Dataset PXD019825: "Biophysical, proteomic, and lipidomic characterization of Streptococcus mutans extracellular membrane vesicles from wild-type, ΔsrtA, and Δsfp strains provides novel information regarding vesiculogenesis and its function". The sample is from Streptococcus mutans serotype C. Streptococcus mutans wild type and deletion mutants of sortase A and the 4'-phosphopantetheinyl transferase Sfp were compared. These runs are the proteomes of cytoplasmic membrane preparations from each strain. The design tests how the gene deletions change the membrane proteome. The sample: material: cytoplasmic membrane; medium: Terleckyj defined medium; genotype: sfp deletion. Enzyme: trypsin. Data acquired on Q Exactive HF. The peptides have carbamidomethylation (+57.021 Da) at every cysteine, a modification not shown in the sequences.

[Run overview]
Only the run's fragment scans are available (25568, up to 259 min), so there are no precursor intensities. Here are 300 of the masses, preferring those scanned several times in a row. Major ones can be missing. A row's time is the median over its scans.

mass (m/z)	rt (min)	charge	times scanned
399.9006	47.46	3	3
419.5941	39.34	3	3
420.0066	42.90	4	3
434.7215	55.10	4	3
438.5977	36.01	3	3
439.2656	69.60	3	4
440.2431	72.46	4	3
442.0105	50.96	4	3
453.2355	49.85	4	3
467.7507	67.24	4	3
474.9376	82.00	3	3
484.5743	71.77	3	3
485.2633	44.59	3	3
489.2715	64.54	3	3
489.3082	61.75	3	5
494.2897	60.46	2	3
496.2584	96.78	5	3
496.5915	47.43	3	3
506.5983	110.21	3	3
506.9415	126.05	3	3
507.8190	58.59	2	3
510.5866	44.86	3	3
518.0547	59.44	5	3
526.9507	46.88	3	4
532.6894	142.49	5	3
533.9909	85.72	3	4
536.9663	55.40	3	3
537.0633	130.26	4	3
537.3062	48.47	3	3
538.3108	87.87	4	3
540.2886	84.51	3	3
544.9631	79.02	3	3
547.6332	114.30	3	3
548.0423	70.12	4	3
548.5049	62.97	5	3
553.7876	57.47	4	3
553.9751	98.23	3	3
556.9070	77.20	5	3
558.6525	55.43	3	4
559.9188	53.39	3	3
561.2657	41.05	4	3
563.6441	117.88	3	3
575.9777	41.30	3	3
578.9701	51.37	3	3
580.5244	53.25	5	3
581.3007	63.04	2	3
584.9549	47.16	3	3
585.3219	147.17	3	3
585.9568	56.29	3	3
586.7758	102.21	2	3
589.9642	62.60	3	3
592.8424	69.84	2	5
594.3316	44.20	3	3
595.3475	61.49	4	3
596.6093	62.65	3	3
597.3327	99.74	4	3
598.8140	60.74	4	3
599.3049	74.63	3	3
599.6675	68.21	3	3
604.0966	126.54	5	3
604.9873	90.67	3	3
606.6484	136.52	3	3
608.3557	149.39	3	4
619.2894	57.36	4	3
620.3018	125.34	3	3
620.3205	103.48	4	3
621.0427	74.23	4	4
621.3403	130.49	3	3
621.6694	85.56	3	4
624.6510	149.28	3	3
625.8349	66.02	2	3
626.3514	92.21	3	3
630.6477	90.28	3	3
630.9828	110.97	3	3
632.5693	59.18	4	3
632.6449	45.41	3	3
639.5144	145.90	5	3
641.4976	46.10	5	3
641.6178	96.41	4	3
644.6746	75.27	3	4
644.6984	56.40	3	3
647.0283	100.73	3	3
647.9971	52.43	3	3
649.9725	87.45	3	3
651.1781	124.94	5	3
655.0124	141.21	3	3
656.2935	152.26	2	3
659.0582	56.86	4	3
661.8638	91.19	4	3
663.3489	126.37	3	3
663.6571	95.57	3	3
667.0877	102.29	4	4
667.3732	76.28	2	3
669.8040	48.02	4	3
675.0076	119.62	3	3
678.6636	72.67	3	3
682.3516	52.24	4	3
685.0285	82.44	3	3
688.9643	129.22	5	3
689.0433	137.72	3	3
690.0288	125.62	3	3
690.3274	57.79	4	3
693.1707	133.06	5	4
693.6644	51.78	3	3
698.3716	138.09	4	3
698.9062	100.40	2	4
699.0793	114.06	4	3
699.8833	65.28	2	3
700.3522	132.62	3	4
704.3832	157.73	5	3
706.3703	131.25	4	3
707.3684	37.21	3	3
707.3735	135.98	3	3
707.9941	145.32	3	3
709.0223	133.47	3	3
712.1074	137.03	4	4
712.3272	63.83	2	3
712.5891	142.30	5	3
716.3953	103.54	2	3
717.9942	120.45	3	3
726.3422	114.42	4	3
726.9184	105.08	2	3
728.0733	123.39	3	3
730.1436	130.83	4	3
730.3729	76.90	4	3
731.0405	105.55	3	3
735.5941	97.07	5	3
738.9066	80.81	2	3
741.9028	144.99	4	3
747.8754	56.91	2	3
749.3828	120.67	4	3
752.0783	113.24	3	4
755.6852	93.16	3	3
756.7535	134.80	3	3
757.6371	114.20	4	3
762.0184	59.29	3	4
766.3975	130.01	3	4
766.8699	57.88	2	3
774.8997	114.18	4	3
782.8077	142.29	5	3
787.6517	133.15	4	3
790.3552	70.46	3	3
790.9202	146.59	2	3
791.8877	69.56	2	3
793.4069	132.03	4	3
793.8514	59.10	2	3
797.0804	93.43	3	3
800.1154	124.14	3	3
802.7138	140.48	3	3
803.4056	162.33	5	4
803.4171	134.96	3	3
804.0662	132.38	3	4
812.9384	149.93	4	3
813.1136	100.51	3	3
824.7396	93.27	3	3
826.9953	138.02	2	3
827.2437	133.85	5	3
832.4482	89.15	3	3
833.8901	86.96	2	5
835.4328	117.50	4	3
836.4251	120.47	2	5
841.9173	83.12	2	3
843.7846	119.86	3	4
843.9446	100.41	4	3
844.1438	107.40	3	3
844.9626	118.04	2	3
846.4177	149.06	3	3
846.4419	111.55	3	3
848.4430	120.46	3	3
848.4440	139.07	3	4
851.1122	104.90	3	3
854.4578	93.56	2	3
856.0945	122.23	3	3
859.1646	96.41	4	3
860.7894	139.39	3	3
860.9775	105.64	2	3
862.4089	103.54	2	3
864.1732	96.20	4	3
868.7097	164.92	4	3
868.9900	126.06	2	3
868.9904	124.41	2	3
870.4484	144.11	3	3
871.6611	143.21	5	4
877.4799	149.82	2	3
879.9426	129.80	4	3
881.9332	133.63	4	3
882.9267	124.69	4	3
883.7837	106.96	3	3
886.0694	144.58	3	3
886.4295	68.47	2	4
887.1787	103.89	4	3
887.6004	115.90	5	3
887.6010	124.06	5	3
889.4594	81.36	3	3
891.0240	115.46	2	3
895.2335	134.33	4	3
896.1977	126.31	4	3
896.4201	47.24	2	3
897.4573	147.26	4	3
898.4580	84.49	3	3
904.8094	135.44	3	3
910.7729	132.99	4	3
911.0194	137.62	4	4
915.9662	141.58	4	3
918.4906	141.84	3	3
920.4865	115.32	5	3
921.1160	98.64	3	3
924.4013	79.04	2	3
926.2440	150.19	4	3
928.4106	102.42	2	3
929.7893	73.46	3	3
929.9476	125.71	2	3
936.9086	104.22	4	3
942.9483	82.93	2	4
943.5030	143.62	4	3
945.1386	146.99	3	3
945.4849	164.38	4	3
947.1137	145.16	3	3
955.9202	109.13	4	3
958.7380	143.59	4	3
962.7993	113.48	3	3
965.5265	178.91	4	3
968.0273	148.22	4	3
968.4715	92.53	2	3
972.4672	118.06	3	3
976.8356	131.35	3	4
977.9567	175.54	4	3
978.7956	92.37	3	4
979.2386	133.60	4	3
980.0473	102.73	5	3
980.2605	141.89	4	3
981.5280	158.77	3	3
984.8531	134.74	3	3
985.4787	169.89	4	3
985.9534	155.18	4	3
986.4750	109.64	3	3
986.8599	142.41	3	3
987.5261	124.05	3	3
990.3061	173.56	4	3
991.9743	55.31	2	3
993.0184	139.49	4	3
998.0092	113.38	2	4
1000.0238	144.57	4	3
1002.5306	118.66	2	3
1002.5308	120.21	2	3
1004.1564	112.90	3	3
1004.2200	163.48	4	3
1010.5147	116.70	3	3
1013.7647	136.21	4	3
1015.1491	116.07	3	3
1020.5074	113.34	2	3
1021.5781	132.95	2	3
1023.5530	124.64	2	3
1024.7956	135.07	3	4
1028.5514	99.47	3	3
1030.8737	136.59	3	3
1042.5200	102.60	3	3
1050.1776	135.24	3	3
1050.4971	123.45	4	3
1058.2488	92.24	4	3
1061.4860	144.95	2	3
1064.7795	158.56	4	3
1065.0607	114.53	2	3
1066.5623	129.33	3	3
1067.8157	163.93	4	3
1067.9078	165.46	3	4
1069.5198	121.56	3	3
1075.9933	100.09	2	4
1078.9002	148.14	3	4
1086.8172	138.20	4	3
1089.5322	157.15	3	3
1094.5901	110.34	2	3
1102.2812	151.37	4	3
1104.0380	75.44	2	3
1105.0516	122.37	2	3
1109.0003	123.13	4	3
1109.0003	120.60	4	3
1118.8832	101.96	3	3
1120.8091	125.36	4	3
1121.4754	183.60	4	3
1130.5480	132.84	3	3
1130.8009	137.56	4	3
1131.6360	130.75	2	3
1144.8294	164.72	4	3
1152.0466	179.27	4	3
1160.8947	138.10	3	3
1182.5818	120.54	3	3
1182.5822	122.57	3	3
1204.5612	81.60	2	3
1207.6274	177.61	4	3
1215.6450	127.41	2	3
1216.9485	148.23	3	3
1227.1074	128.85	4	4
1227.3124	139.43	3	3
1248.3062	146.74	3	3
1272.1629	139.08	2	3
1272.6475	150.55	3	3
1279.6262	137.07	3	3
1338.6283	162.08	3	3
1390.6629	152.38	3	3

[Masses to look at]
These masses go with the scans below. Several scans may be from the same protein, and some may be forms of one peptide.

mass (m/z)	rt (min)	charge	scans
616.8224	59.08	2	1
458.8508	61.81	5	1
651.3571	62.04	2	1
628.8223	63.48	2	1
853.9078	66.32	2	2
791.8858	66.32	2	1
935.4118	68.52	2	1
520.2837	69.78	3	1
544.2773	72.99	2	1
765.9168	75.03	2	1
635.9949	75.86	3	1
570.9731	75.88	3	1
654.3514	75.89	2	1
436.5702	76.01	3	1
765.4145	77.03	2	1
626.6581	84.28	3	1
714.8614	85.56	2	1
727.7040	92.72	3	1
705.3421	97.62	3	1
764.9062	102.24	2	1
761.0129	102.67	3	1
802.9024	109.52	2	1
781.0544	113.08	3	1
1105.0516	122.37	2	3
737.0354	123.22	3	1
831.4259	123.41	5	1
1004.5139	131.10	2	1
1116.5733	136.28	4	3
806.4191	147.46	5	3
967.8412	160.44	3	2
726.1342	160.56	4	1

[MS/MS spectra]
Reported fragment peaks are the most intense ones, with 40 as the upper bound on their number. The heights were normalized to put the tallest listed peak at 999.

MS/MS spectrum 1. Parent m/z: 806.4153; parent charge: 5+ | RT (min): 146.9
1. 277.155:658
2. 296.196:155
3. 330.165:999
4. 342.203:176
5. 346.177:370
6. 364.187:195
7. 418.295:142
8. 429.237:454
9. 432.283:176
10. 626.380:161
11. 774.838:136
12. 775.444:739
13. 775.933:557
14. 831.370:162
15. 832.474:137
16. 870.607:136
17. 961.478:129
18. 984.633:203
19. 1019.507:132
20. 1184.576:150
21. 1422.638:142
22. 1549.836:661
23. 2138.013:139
Annotated peaks:
mz,ion
330.165,internal SIE
775.444,y14^2
1549.836,y14
277.155,b2
429.237,internal SIEV
346.177,b3-H2O
984.633,y9
364.187,b3
432.283,y4
342.203,internal IEV
870.607,y8
Possible peptides:
* YLSIEVLEEAASWHISHDLGDIPSDEHNLLLVTALK (weak, 60%)
* another sequence or form (weak, 40%)
From: Homoserine kinase (thrB, Q8DUG4), if the peptide is right

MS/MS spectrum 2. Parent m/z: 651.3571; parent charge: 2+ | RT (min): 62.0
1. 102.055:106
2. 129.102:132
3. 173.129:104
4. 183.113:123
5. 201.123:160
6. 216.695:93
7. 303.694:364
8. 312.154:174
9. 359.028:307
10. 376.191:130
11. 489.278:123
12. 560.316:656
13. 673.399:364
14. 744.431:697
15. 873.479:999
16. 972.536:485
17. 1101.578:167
Annotated peaks:
mz,ion
873.479,y9
744.431,y8
560.316,y6
972.536,y10
673.399,y7
312.154,b3-H2O
1101.578,y11
201.123,b2
376.191,y4
183.113,b2-H2O
489.278,y5
102.055,immonium E
173.129,a2
Possible peptides:
* ISEVEAIALGGSR (very strong, 99%)
From: DUF4037 domain-containing protein (IGS65_008500, A0AAX1K4Y3)

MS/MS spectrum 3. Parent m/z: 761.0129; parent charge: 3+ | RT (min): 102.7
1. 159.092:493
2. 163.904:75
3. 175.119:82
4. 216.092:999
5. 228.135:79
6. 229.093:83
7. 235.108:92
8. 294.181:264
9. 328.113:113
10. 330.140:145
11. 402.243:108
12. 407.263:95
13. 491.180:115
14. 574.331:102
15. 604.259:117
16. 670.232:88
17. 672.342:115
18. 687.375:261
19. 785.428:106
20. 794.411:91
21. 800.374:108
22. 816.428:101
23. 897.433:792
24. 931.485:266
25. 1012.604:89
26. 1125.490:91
Annotated peaks:
mz,ion
897.433,y7
159.092,immonium W
294.181,y2
330.140,b3
604.259,internal PDDYL
328.113,internal PDD
800.374,y6
407.263,y3
Possible peptides:
* TNNLSYWYNNNPDDYLFK (strong, 90%)
From: ABC transporter ATP-binding protein (IGS65_002780, A0AAX1K4P6)

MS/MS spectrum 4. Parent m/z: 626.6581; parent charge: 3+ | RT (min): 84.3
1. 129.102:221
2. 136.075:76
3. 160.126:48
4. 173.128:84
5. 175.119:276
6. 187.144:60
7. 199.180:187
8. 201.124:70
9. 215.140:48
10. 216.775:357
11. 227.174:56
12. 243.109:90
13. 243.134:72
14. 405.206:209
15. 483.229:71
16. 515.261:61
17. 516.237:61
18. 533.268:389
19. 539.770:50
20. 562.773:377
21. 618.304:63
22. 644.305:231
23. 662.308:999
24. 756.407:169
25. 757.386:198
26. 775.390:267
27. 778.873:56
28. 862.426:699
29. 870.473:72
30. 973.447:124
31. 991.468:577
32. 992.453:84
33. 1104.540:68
Annotated peaks:
mz,ion
662.308,y5
862.426,y7
991.468,y8
533.268,y4
175.119,y1
775.390,y6
644.305,y5-H2O
405.206,y3
757.386,b7-NH3
199.180,a2
756.407,b7-H2O
973.447,y8-H2O
243.109,internal NQ
173.128,internal SI-CO
870.473,b8-NH3
243.134,internal IE
201.124,internal SI
1104.540,y9
515.261,y4-H2O
516.237,y4-NH3
187.144,internal TI-CO
227.174,b2
215.140,internal TI
Possible peptides:
* LLNQGFTIESIEQTER (very strong, 99%)
From: CBS domain-containing protein (IGS65_000445, A0AAX1K3D0)

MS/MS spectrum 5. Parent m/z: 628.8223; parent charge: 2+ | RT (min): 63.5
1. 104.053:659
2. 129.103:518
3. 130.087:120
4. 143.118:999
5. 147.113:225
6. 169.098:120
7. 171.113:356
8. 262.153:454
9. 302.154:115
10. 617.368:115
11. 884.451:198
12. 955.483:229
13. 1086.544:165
Annotated peaks:
mz,ion
143.118,a2
104.053,immonium M
129.103,y1-H2O
171.113,b2
955.483,y8
147.113,y1
884.451,y7
1086.544,y9
130.087,y1-NH3
302.154,b3
Possible peptides:
* GIMATCYVTLK (strong, 90%)
From: N-acetyl-gamma-glutamyl-phosphate reductase (argC, P59311)

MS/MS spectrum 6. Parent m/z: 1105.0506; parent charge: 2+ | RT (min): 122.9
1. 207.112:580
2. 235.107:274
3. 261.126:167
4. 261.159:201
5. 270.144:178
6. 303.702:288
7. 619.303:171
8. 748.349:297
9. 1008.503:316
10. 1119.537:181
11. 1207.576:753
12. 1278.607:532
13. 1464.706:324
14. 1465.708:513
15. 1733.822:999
Annotated peaks:
mz,ion
1733.822,y15
1207.576,y10
207.112,a2
1278.607,y11
1465.708,y12 13C
1464.706,y12
1008.503,y8
748.349,y6
235.107,b2
261.159,y2
1119.537,y9-NH3
270.144,internal APT
619.303,y5
Possible peptides:
* SFLGAPTAWAAQFIETEQNK (strong, 90%)
From: DUF1129 domain-containing protein (IGS65_009185, A0AAX1K249)

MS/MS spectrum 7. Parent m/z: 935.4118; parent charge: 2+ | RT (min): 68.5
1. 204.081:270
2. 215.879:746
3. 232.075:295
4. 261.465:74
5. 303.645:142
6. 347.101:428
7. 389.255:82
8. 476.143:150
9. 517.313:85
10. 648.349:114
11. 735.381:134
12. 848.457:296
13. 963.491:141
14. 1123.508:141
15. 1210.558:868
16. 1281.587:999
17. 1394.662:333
Annotated peaks:
mz,ion
1281.587,y11
1210.558,y10
347.101,b3
1394.662,y12
848.457,y7
232.075,b2
204.081,a2
476.143,b4
963.491,y8
1123.508,y9
735.381,y6
648.349,y5
517.313,y4
389.255,y3
Possible peptides:
* CADELASCDLSMQTIR (very strong, 99%)
From: GTP pyrophosphokinase family protein (IGS65_003565, A0AAX1K446)

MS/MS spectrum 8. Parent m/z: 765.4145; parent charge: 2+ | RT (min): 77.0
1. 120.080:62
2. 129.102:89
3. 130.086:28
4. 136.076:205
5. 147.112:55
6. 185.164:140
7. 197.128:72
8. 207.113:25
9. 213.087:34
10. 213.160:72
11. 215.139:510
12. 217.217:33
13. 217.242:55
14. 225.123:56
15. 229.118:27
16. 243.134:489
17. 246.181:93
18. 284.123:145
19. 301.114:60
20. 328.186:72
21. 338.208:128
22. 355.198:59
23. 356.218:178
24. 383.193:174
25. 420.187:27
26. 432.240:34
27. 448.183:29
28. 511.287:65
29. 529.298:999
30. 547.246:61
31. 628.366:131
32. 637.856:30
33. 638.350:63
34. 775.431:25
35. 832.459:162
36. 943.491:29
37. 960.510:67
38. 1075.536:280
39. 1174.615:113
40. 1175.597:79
Annotated peaks:
mz,ion
529.298,y5
215.139,a2
243.134,b2
1075.536,y10
356.218,b3
383.193,internal VPGE
832.459,y8
284.123,internal PGE
185.164,internal LV-CO
628.366,y6
338.208,b3-H2O
1174.615,y11
246.181,y2
129.102,y1-H2O
197.128,internal VP
213.160,internal LV
328.186,internal LVD
960.510,y9
511.287,y5-H2O
120.080,immonium F
301.114,internal DQG
225.123,b2-H2O
147.112,y1
432.240,y4
448.183,internal DQGF
943.491,y9-NH3
130.086,y1-NH3
229.118,internal EV
775.431,y7
Possible peptides:
* EILVDQGFVPGEVK (very strong, 99%)
From: PTS sugar transporter subunit IIB (IGS65_008840, A0AAX1K2C7)

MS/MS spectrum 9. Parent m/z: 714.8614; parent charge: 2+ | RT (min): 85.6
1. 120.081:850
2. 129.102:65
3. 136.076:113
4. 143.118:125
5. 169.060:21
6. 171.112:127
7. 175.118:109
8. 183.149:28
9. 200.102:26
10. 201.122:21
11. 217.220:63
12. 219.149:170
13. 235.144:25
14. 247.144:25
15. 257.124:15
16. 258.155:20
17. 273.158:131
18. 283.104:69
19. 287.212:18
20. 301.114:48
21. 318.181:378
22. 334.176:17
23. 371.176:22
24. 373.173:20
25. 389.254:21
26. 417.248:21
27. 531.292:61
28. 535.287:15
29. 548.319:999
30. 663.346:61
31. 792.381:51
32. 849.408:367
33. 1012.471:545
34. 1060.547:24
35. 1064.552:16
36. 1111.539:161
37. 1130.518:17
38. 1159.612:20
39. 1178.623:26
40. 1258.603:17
Annotated peaks:
mz,ion
548.319,y4
120.081,immonium F
1012.471,y8
318.181,b3
849.408,y7
219.149,internal FV-CO
1111.539,y9
171.112,b2
143.118,a2
136.076,immonium Y
175.118,y1
531.292,y4-NH3
663.346,y5
792.381,y6
247.144,internal FV
389.254,a4
417.248,b4
1258.603,y10
Possible peptides:
* GLFVYGEDPYLR (very strong, 99%)
From: UDP-N-acetylmuramate--L-alanine ligase (murC, Q8DSP4)

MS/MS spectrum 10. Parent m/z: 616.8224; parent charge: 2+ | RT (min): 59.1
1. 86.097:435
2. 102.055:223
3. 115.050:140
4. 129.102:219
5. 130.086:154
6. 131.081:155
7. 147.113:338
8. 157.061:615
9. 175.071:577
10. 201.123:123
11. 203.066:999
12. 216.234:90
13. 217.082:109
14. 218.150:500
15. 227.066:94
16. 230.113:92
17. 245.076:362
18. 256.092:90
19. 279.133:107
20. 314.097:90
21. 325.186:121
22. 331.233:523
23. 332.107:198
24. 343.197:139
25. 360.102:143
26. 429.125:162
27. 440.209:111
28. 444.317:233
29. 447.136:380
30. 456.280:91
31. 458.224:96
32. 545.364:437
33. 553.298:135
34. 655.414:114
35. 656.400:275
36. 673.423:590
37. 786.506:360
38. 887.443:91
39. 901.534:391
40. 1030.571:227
Annotated peaks:
mz,ion
203.066,b2
673.423,y6
175.071,a2
331.233,y3
218.150,y2
545.364,y5
86.097,immonium L/I
901.534,y8
447.136,b4
245.076,internal DE
786.506,y7
147.113,y1
656.400,y6-NH3
444.317,y4
1030.571,y9
102.055,immonium E
129.102,y1-H2O
332.107,b3
429.125,b4-H2O
130.086,y1-NH3
360.102,internal DED
343.197,internal IQT
201.123,y2-NH3
325.186,internal IQT-H2O
655.414,y6-H2O
217.082,internal DE-CO
458.224,internal DIQT
227.066,internal DE-H2O
230.113,internal QT
456.280,internal IQTI
314.097,b3-H2O
Possible peptides:
* SDEDIQTILAK (very strong, 99%)
From: DUF1129 domain-containing protein (IGS65_009185, A0AAX1K249)

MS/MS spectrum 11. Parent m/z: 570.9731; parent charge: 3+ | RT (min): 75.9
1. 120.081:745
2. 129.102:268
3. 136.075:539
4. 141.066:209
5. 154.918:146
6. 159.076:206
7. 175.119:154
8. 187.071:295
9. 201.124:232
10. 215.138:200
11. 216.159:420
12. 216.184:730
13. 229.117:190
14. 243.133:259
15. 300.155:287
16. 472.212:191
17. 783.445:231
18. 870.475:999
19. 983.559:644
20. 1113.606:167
Annotated peaks:
mz,ion
870.475,y8
983.559,y9
187.071,b2
300.155,b3
783.445,y7
159.076,a2
175.119,y1
Possible peptides:
* ADIDALELSGSTHLLR (strong, 90%)
From: Homoserine kinase (thrB, Q8DUG4)

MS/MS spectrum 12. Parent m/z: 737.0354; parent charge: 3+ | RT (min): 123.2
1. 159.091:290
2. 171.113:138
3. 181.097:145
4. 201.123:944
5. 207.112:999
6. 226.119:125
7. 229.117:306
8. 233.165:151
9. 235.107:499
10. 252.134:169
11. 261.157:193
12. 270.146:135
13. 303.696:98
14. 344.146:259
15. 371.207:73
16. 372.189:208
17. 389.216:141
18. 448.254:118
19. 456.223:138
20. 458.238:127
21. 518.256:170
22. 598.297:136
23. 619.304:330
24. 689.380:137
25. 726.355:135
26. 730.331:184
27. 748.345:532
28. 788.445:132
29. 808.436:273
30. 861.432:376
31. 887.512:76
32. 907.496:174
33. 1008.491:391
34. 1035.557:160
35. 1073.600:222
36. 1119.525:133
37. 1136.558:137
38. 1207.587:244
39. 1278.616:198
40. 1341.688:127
The same neutral mass as scan 6, at another charge and at about the same time. Shared peaks include that scan's b2, y2, y5, y6, y8, y10 and y11.
Annotated peaks:
mz,ion
207.112,a2
748.345,y6
235.107,b2
1008.491,y8
861.432,y7
619.304,y5
159.091,immonium W
1207.587,y10
372.189,y3-NH3
1278.616,y11
261.157,y2
730.331,y6-H2O
518.256,y4
252.134,internal APT-H2O
389.216,y3
171.113,internal LG
456.223,internal PTAW
1136.558,y9
598.297,internal PTAWAA
270.146,internal APT
1119.525,y9-NH3
458.238,b5-H2O
226.119,internal GAP
Possible peptides:
* SFLGAPTAWAAQFIETEQNK (very strong, 99%)
From: DUF1129 domain-containing protein (IGS65_009185, A0AAX1K249)
Probable co-eluting peptide: DLDIENGIHMWVVSDNLLK, 3+, precursor 737.71. Ions: b2 229.117, b3 344.146, y6 689.380, y7 788.445, y9 1073.600, y11 1341.688

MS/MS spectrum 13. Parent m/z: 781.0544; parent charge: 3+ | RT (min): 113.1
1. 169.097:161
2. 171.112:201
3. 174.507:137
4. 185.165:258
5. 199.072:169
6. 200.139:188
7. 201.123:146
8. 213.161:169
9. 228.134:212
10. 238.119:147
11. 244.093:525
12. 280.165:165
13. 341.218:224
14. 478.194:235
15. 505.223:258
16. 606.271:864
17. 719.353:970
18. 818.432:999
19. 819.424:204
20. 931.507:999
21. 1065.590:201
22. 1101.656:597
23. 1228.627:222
Annotated peaks:
mz,ion
818.432,y7
931.507,y8
719.353,y6
606.271,y5
244.093,b3
185.165,internal VI-CO
505.223,y4
478.194,b5
213.161,internal VI
201.123,internal LS
Possible peptides:
* N[Deamidated]GAYASYLSGAGPTVIVLTDQDK (strong, 90%)
From: Homoserine kinase (thrB, Q8DUG4)

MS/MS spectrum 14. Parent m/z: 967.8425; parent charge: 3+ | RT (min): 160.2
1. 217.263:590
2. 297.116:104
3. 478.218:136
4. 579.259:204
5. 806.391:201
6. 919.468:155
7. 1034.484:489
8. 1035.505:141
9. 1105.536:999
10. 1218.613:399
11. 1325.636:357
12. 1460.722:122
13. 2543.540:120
Annotated peaks:
mz,ion
1105.536,y10
1034.484,y9
1218.613,y11
579.259,y5
806.391,y7
919.468,y8
478.218,y4
1460.722,y13
Possible peptides:
* GLGSSSSVIVAGIELANQLADLNLTDSEK (strong, 90%)
From: Homoserine kinase (thrB, Q8DUG4)

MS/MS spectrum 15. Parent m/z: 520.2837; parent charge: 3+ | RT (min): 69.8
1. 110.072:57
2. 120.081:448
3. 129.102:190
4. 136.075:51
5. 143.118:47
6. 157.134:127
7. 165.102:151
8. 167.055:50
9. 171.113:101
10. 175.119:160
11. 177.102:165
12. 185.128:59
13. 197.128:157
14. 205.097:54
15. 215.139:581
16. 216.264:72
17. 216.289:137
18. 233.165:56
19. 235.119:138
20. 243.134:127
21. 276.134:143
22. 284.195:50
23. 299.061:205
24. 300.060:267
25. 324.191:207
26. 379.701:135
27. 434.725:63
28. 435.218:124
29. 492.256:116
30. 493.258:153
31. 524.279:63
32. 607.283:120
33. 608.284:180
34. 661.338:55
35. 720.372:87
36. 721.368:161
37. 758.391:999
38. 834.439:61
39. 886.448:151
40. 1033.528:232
Annotated peaks:
mz,ion
758.391,y6
215.139,a2
120.081,immonium F
1033.528,y8
324.191,b3-H2O
175.119,y1
886.448,y7
276.134,internal FQ
235.119,internal PH
379.701,y6^2
157.134,internal AI-CO
243.134,b2
435.218,y7-NH3^2
171.113,internal VA
524.279,y4
434.725,y7-H2O^2
185.128,internal AI
110.072,immonium H
661.338,y5
284.195,internal IVA
143.118,internal VA-CO
Possible peptides:
* EIVAIFQPHTFTR (very strong, 99%)
From: UDP-N-acetylmuramate--L-alanine ligase (murC, Q8DSP4)

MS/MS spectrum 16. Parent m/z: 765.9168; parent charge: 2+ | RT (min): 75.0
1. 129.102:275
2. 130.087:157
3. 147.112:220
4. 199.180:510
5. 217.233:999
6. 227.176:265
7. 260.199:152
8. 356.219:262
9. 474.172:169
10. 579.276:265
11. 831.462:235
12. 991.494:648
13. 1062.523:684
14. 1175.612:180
Annotated peaks:
mz,ion
1062.523,y10
991.494,y9
199.180,a2
227.176,b2
356.219,b3
831.462,y8
1175.612,y11
Possible peptides:
* LLELACGTGIQSIR (strong, 90%)
From: Class I SAM-dependent methyltransferase (IGS65_009400, A0AAX1K2L8)

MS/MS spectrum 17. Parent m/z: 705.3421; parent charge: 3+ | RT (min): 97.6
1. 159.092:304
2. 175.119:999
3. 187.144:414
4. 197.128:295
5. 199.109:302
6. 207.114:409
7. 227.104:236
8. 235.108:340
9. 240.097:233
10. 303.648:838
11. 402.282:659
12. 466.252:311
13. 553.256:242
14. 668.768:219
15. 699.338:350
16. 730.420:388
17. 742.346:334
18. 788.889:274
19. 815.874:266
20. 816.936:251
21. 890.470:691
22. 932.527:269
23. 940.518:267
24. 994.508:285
Annotated peaks: no ion series assigned
Possible peptides: none found

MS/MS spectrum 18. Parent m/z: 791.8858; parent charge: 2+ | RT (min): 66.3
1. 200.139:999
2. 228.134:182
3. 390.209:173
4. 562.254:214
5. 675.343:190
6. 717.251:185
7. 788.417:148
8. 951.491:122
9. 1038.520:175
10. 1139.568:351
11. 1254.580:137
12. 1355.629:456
Annotated peaks:
mz,ion
200.139,a2
1355.629,y13
1139.568,y11
562.254,y6
675.343,y7
228.134,b2
1038.520,y10
390.209,y4
788.417,y8
1254.580,y12
951.491,y9
Possible peptides:
* NITDTSYLIGDGTGR (very strong, 99%)
From: UDP-N-acetylmuramate--L-alanine ligase (murC, Q8DSP4)

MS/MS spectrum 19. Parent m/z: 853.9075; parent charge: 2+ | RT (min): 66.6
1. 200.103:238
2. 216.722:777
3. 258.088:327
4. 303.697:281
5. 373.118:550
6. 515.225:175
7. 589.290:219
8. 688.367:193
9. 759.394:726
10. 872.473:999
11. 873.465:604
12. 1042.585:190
Annotated peaks:
mz,ion
872.473,y9
759.394,y8
373.118,internal PCD
258.088,internal PC
589.290,y6
688.367,y7
1042.585,y11
Possible peptides:
* EYPCDGLIAVNDAAAK (strong, 90%)
From: PTS sugar transporter subunit IIB (IGS65_008840, A0AAX1K2C7)

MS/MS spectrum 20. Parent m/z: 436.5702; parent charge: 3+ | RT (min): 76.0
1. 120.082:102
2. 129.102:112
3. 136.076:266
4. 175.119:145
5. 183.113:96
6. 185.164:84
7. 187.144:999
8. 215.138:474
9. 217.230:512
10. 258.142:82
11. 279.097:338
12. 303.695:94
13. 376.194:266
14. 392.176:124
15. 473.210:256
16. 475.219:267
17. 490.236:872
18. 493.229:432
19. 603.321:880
Annotated peaks:
mz,ion
187.144,a2
603.321,y5
490.236,y4
215.138,b2
493.229,b4
279.097,internal YD
475.219,b4-H2O
376.194,y3
136.076,immonium Y
473.210,y4-NH3
175.119,y1
Possible peptides:
* TIYDIVLNSNR (very strong, 99%)
From: Aminopeptidase P (pepP, Q8DSE4)

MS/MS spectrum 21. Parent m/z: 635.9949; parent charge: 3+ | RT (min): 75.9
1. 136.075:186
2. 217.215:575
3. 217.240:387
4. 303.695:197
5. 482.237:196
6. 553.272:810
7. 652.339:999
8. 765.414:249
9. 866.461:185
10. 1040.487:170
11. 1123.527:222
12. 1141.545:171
Annotated peaks:
mz,ion
652.339,y6
553.272,y5
765.414,y7
1123.527,b11-H2O
482.237,y4
136.075,immonium Y
866.461,y8
1141.545,b11
1040.487,b10
Possible peptides:
* KYGASGLSFETIVASGYR (strong, 90%)
From: Aminopeptidase P (pepP, Q8DSE4)

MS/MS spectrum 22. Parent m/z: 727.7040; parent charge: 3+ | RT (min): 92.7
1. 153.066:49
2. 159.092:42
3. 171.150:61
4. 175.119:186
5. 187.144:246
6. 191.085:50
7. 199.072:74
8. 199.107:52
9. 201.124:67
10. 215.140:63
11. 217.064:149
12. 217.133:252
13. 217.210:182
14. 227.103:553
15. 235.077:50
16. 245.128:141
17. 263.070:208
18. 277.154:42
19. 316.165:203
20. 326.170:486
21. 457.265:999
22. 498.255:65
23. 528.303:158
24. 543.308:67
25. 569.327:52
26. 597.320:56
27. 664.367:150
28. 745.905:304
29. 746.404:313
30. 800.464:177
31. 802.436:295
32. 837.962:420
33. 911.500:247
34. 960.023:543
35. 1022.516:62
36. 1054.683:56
Annotated peaks:
mz,ion
960.023,y17^2
837.962,y15^2
746.404,y13^2 13C
745.905,y13^2
802.436,y14^2
911.500,y16^2
263.070,b2
316.165,internal PFA
175.119,y1
800.464,y8
664.367,y12^2
199.072,b2-CH4SO
543.308,y10^2
235.077,a2
Possible peptides:
* M[Oxidation]DPFAIYLEERPGTGSLIR (very strong, 99%)
From: 1,4-alpha-glucan branching enzyme GlgB (glgB, Q8DT52)

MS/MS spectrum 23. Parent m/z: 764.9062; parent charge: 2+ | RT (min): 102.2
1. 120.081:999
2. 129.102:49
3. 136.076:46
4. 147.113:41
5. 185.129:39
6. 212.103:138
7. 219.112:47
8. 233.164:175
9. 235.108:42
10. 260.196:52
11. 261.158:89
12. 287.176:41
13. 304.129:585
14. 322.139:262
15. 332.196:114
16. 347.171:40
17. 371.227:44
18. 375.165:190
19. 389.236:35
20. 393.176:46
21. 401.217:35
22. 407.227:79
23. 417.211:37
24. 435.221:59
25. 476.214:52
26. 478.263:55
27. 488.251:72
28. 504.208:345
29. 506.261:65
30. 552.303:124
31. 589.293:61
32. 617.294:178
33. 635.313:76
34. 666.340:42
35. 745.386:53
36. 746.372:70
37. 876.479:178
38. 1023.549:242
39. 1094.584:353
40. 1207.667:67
Annotated peaks:
mz,ion
120.081,immonium F
304.129,b3-H2O
1094.584,y9
504.208,internal PNYE
322.139,b3
1023.549,y8
375.165,internal PNY
876.479,y7
617.294,internal PNYEL
233.164,internal FI-CO
212.103,internal PN
552.303,y4
332.196,internal FIA
261.158,internal FI
407.227,a4
635.313,b6-H2O
488.251,b5-H2O
746.372,y6-NH3
1207.667,y10
506.261,b5
435.221,b4
478.263,a5
745.386,y6-H2O
260.196,y2
129.102,y1-H2O
219.112,internal AF
136.076,immonium Y
371.227,y3-H2O
666.340,y5
235.108,internal SF
147.113,y1
185.129,internal IA
417.211,b4-H2O
389.236,y3
Possible peptides:
* SSFIAFIPNYELK (very strong, 99%)
From: Homoserine kinase (thrB, Q8DUG4)

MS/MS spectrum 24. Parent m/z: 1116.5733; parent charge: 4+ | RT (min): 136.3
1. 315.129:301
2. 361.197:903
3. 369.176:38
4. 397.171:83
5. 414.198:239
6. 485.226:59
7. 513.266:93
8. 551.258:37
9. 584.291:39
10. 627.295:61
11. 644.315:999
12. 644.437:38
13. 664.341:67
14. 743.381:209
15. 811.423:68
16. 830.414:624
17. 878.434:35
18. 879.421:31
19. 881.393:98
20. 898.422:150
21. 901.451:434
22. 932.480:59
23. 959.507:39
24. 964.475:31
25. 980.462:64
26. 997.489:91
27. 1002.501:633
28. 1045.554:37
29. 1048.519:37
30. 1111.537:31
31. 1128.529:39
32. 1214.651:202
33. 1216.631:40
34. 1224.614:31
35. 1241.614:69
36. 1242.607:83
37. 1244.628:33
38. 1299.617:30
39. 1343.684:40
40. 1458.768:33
Annotated peaks: no ion series assigned
Possible peptides: unidentified

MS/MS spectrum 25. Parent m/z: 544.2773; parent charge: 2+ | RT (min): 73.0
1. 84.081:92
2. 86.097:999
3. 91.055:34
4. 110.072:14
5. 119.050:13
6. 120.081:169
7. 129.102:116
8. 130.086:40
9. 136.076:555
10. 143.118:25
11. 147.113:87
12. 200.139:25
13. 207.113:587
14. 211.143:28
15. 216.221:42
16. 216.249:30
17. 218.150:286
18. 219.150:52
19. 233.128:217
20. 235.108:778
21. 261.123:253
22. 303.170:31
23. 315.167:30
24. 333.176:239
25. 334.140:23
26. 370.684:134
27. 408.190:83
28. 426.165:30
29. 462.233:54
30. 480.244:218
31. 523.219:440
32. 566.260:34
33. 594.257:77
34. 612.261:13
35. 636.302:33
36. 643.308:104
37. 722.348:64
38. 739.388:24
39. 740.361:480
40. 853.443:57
Annotated peaks:
mz,ion
86.097,immonium L/I
136.076,immonium Y
740.361,b6
120.081,immonium F
129.102,y1-H2O
84.081,immonium K-NH3
147.113,y1
722.348,b6-H2O
462.233,y4
130.086,y1-NH3
Possible peptides:
* TIYTFNNSK (moderate, 75%)
* another sequence or form (very weak, 25%)
From: Surfactin synthetase (bacA2, Q8DTJ7), if the peptide is right

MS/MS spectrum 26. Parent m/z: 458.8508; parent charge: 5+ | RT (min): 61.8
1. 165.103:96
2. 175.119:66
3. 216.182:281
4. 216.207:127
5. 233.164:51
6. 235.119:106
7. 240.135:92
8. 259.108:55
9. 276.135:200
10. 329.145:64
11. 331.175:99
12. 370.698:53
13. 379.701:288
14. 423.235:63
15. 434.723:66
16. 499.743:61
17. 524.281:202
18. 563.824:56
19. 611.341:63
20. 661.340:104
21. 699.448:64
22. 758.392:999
Against scan 15, this peptide measures about 731.39 Da heavier. The peaks in common include that scan's y1, y4, y5, y6 and y6^2.
Annotated peaks:
mz,ion
758.392,y6
379.701,y6^2
524.281,y4
276.135,internal FQ
235.119,internal PH
661.340,y5
331.175,y5^2
240.135,b2-NH3
434.723,y7-H2O^2
175.119,y1
423.235,y3
370.698,y6-H2O^2
Possible peptides:
* QKYPSKEIVAIFQPHTFTR (strong, 90%)
From: UDP-N-acetylmuramate--L-alanine ligase (murC, Q8DSP4)

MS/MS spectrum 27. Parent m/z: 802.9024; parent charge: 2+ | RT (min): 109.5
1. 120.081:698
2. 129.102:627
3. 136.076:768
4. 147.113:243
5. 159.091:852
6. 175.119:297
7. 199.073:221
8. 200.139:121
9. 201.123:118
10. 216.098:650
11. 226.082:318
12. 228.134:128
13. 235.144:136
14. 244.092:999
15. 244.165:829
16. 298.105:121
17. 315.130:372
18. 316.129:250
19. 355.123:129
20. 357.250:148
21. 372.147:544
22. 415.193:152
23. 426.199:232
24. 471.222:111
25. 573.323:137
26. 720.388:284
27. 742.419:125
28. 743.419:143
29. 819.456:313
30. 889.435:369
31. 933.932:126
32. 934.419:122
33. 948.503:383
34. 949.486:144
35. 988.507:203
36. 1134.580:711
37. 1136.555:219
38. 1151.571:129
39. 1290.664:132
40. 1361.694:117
Annotated peaks:
mz,ion
244.092,b2
159.091,immonium W
244.165,y2
1134.580,y9
120.081,immonium F
216.098,a2
129.102,y1-H2O
372.147,b4
948.503,y8
315.130,b3
226.082,b2-H2O
819.456,y7
720.388,y6
316.129,internal WE
147.113,y1
415.193,internal VWE
357.250,y3
573.323,y5
1290.664,y11
355.123,b4-NH3
228.134,internal AGV
298.105,b3-NH3
1361.694,y12
471.222,b5
Possible peptides:
* NEAGVWEVFTDLPK (very strong, 99%)
From: 1,4-alpha-glucan branching enzyme GlgB (glgB, Q8DT52)

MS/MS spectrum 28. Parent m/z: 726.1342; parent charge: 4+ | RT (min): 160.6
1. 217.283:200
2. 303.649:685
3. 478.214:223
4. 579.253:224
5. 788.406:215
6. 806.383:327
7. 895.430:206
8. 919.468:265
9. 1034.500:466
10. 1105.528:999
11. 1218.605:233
The same neutral mass as scan 14, at another charge and at about the same time. Shared peaks include scan 14's y4, y5, y7, y8, y9, y10 and y11.
Annotated peaks:
mz,ion
1105.528,y10
1034.500,y9
806.383,y7
919.468,y8
1218.605,y11
579.253,y5
478.214,y4
788.406,b9
Possible peptides:
* GLGSSSSVIVAGIELANQLADLNLTDSEK (strong, 90%)
From: Homoserine kinase (thrB, Q8DUG4)

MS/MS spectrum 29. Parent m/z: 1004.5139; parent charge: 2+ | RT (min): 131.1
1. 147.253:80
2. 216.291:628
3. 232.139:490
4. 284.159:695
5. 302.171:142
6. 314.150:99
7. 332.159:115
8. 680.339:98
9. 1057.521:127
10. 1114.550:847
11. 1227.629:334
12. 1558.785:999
Annotated peaks:
mz,ion
1558.785,y14
1114.550,y10
284.159,b3-H2O
232.139,y2
1227.629,y11
302.171,b3
1057.521,y9
332.159,internal FPS
314.150,internal FPS-H2O
680.339,y6
Possible peptides:
* STIFPSFIGYTIAVYDGR as its M+1 isotope (strong, 90%)
From: Small ribosomal subunit protein uS19 (rpsS, A0AAX1K100)

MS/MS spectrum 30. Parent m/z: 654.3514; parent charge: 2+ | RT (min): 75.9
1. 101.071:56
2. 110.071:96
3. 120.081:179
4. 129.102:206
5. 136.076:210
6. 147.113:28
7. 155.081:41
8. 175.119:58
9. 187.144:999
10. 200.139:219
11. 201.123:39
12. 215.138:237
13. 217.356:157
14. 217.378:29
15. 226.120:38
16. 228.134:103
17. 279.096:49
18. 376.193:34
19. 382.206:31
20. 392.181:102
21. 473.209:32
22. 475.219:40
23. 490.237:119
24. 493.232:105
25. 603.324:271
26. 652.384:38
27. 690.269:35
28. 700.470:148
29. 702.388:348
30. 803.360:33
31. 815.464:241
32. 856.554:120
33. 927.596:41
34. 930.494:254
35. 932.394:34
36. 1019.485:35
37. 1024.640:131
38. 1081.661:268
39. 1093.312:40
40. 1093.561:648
Same neutral mass as scan 20, in a different charge state and at about the same time. Shared peaks include that scan's b2, b4, y1, y3, y4 and y5.
Annotated peaks:
mz,ion
187.144,a2
1093.561,y9
702.388,y6
603.324,y5
930.494,y8
815.464,y7
215.138,b2
200.139,internal LN-CO
136.076,immonium Y
490.237,y4
493.232,b4
228.134,internal LN
392.181,internal IYD
175.119,y1
279.096,internal YD
475.219,b4-H2O
376.193,y3
473.209,y4-NH3
Possible peptides:
* TIYDIVLNSNR (very strong, 99%)
From: Aminopeptidase P (pepP, Q8DSE4)

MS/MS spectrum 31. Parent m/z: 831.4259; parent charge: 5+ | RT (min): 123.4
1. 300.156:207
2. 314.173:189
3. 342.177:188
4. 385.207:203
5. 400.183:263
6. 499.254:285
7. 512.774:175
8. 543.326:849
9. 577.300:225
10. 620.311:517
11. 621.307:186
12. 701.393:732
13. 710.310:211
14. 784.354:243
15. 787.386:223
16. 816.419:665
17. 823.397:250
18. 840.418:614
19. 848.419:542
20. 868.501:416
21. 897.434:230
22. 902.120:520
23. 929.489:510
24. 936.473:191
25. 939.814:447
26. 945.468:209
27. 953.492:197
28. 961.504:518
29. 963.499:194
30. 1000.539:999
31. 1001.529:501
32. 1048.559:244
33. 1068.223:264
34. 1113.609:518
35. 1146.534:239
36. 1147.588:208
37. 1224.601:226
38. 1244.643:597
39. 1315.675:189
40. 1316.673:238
Annotated peaks: no ion series assigned
Possible peptides: no confident match

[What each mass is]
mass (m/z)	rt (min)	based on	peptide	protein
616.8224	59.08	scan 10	SDEDIQTILAK	DUF1129 domain-containing protein (A0AAX1K249)
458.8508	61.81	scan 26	QKYPSKEIVAIFQPHTFTR	murC
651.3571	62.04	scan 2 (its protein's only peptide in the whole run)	ISEVEAIALGGSR	DUF4037 domain-containing protein (A0AAX1K4Y3) (rests on one peptide)
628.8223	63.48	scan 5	GIMATCYVTLK	argC
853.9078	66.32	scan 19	EYPCDGLIAVNDAAAK	PTS sugar transporter subunit IIB (A0AAX1K2C7)
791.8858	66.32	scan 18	NITDTSYLIGDGTGR	murC
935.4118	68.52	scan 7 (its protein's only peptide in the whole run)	CADELASCDLSMQTIR	GTP pyrophosphokinase family protein (A0AAX1K446) (rests on one peptide)
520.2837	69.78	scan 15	EIVAIFQPHTFTR	murC
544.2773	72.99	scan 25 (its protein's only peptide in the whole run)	TIYTFNNSK (uncertain)	bacA2, if the peptide is right (rests on one peptide)
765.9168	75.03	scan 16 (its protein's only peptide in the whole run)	LLELACGTGIQSIR	Class I SAM-dependent methyltransferase (A0AAX1K2L8) (rests on one peptide)
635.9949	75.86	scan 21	KYGASGLSFETIVASGYR	pepP
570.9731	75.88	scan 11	ADIDALELSGSTHLLR	thrB
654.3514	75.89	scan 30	TIYDIVLNSNR	pepP
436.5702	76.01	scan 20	TIYDIVLNSNR	pepP
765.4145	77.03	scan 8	EILVDQGFVPGEVK	PTS sugar transporter subunit IIB (A0AAX1K2C7)
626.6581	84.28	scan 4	LLNQGFTIESIEQTER	CBS domain-containing protein (A0AAX1K3D0)
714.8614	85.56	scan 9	GLFVYGEDPYLR	murC
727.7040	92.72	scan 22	M[Oxidation]DPFAIYLEERPGTGSLIR	glgB
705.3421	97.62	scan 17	no label	-
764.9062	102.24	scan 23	SSFIAFIPNYELK	thrB
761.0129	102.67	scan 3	TNNLSYWYNNNPDDYLFK	ABC transporter ATP-binding protein (A0AAX1K4P6)
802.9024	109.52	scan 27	NEAGVWEVFTDLPK	glgB
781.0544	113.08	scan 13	N[Deamidated]GAYASYLSGAGPTVIVLTDQDK	thrB
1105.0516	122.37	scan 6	SFLGAPTAWAAQFIETEQNK	DUF1129 domain-containing protein (A0AAX1K249)
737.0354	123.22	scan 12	SFLGAPTAWAAQFIETEQNK	DUF1129 domain-containing protein (A0AAX1K249)
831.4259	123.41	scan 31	no label	-
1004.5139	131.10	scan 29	STIFPSFIGYTIAVYDGR as its M+1 isotope	rpsS
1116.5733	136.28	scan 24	no label	-
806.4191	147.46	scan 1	YLSIEVLEEAASWHISHDLGDIPSDEHNLLLVTALK (uncertain)	thrB, if the peptide is right
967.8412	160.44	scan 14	GLGSSSSVIVAGIELANQLADLNLTDSEK	thrB
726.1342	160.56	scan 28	GLGSSSSVIVAGIELANQLADLNLTDSEK	thrB

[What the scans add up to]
- Scans 6, 10 and 12: 2 peptides of DUF1129 domain-containing protein (IGS65_009185, A0AAX1K249). These scans cover residues 27-37 and 54-73 of its 220 residues.
- Scans 8 and 19: 2 peptides of PTS sugar transporter subunit IIB (IGS65_008840, A0AAX1K2C7). These scans cover residues 24-39 and 89-102 of its 164 residues.
- Scans 9, 15, 18 and 26: 4 peptides of UDP-N-acetylmuramate--L-alanine ligase (murC, Q8DSP4). These scans cover residues 136-150, 210-221 and 340-358 of its 452 residues.
- Scans 11, 13, 14, 23 and 28: 4 peptides of Homoserine kinase (thrB, Q8DUG4). These scans cover residues 82-110, 152-164, 234-256 and 262-277 of its 288 residues. Scan 1 may belong here too.
- Scans 20, 21 and 30: 2 peptides of Aminopeptidase P (pepP, Q8DSE4). These scans cover residues 174-191 and 240-250 of its 354 residues.
- Scans 22 and 27: 2 peptides of 1,4-alpha-glucan branching enzyme GlgB (glgB, Q8DT52). These scans cover residues 66-79 and 99-117 of its 628 residues.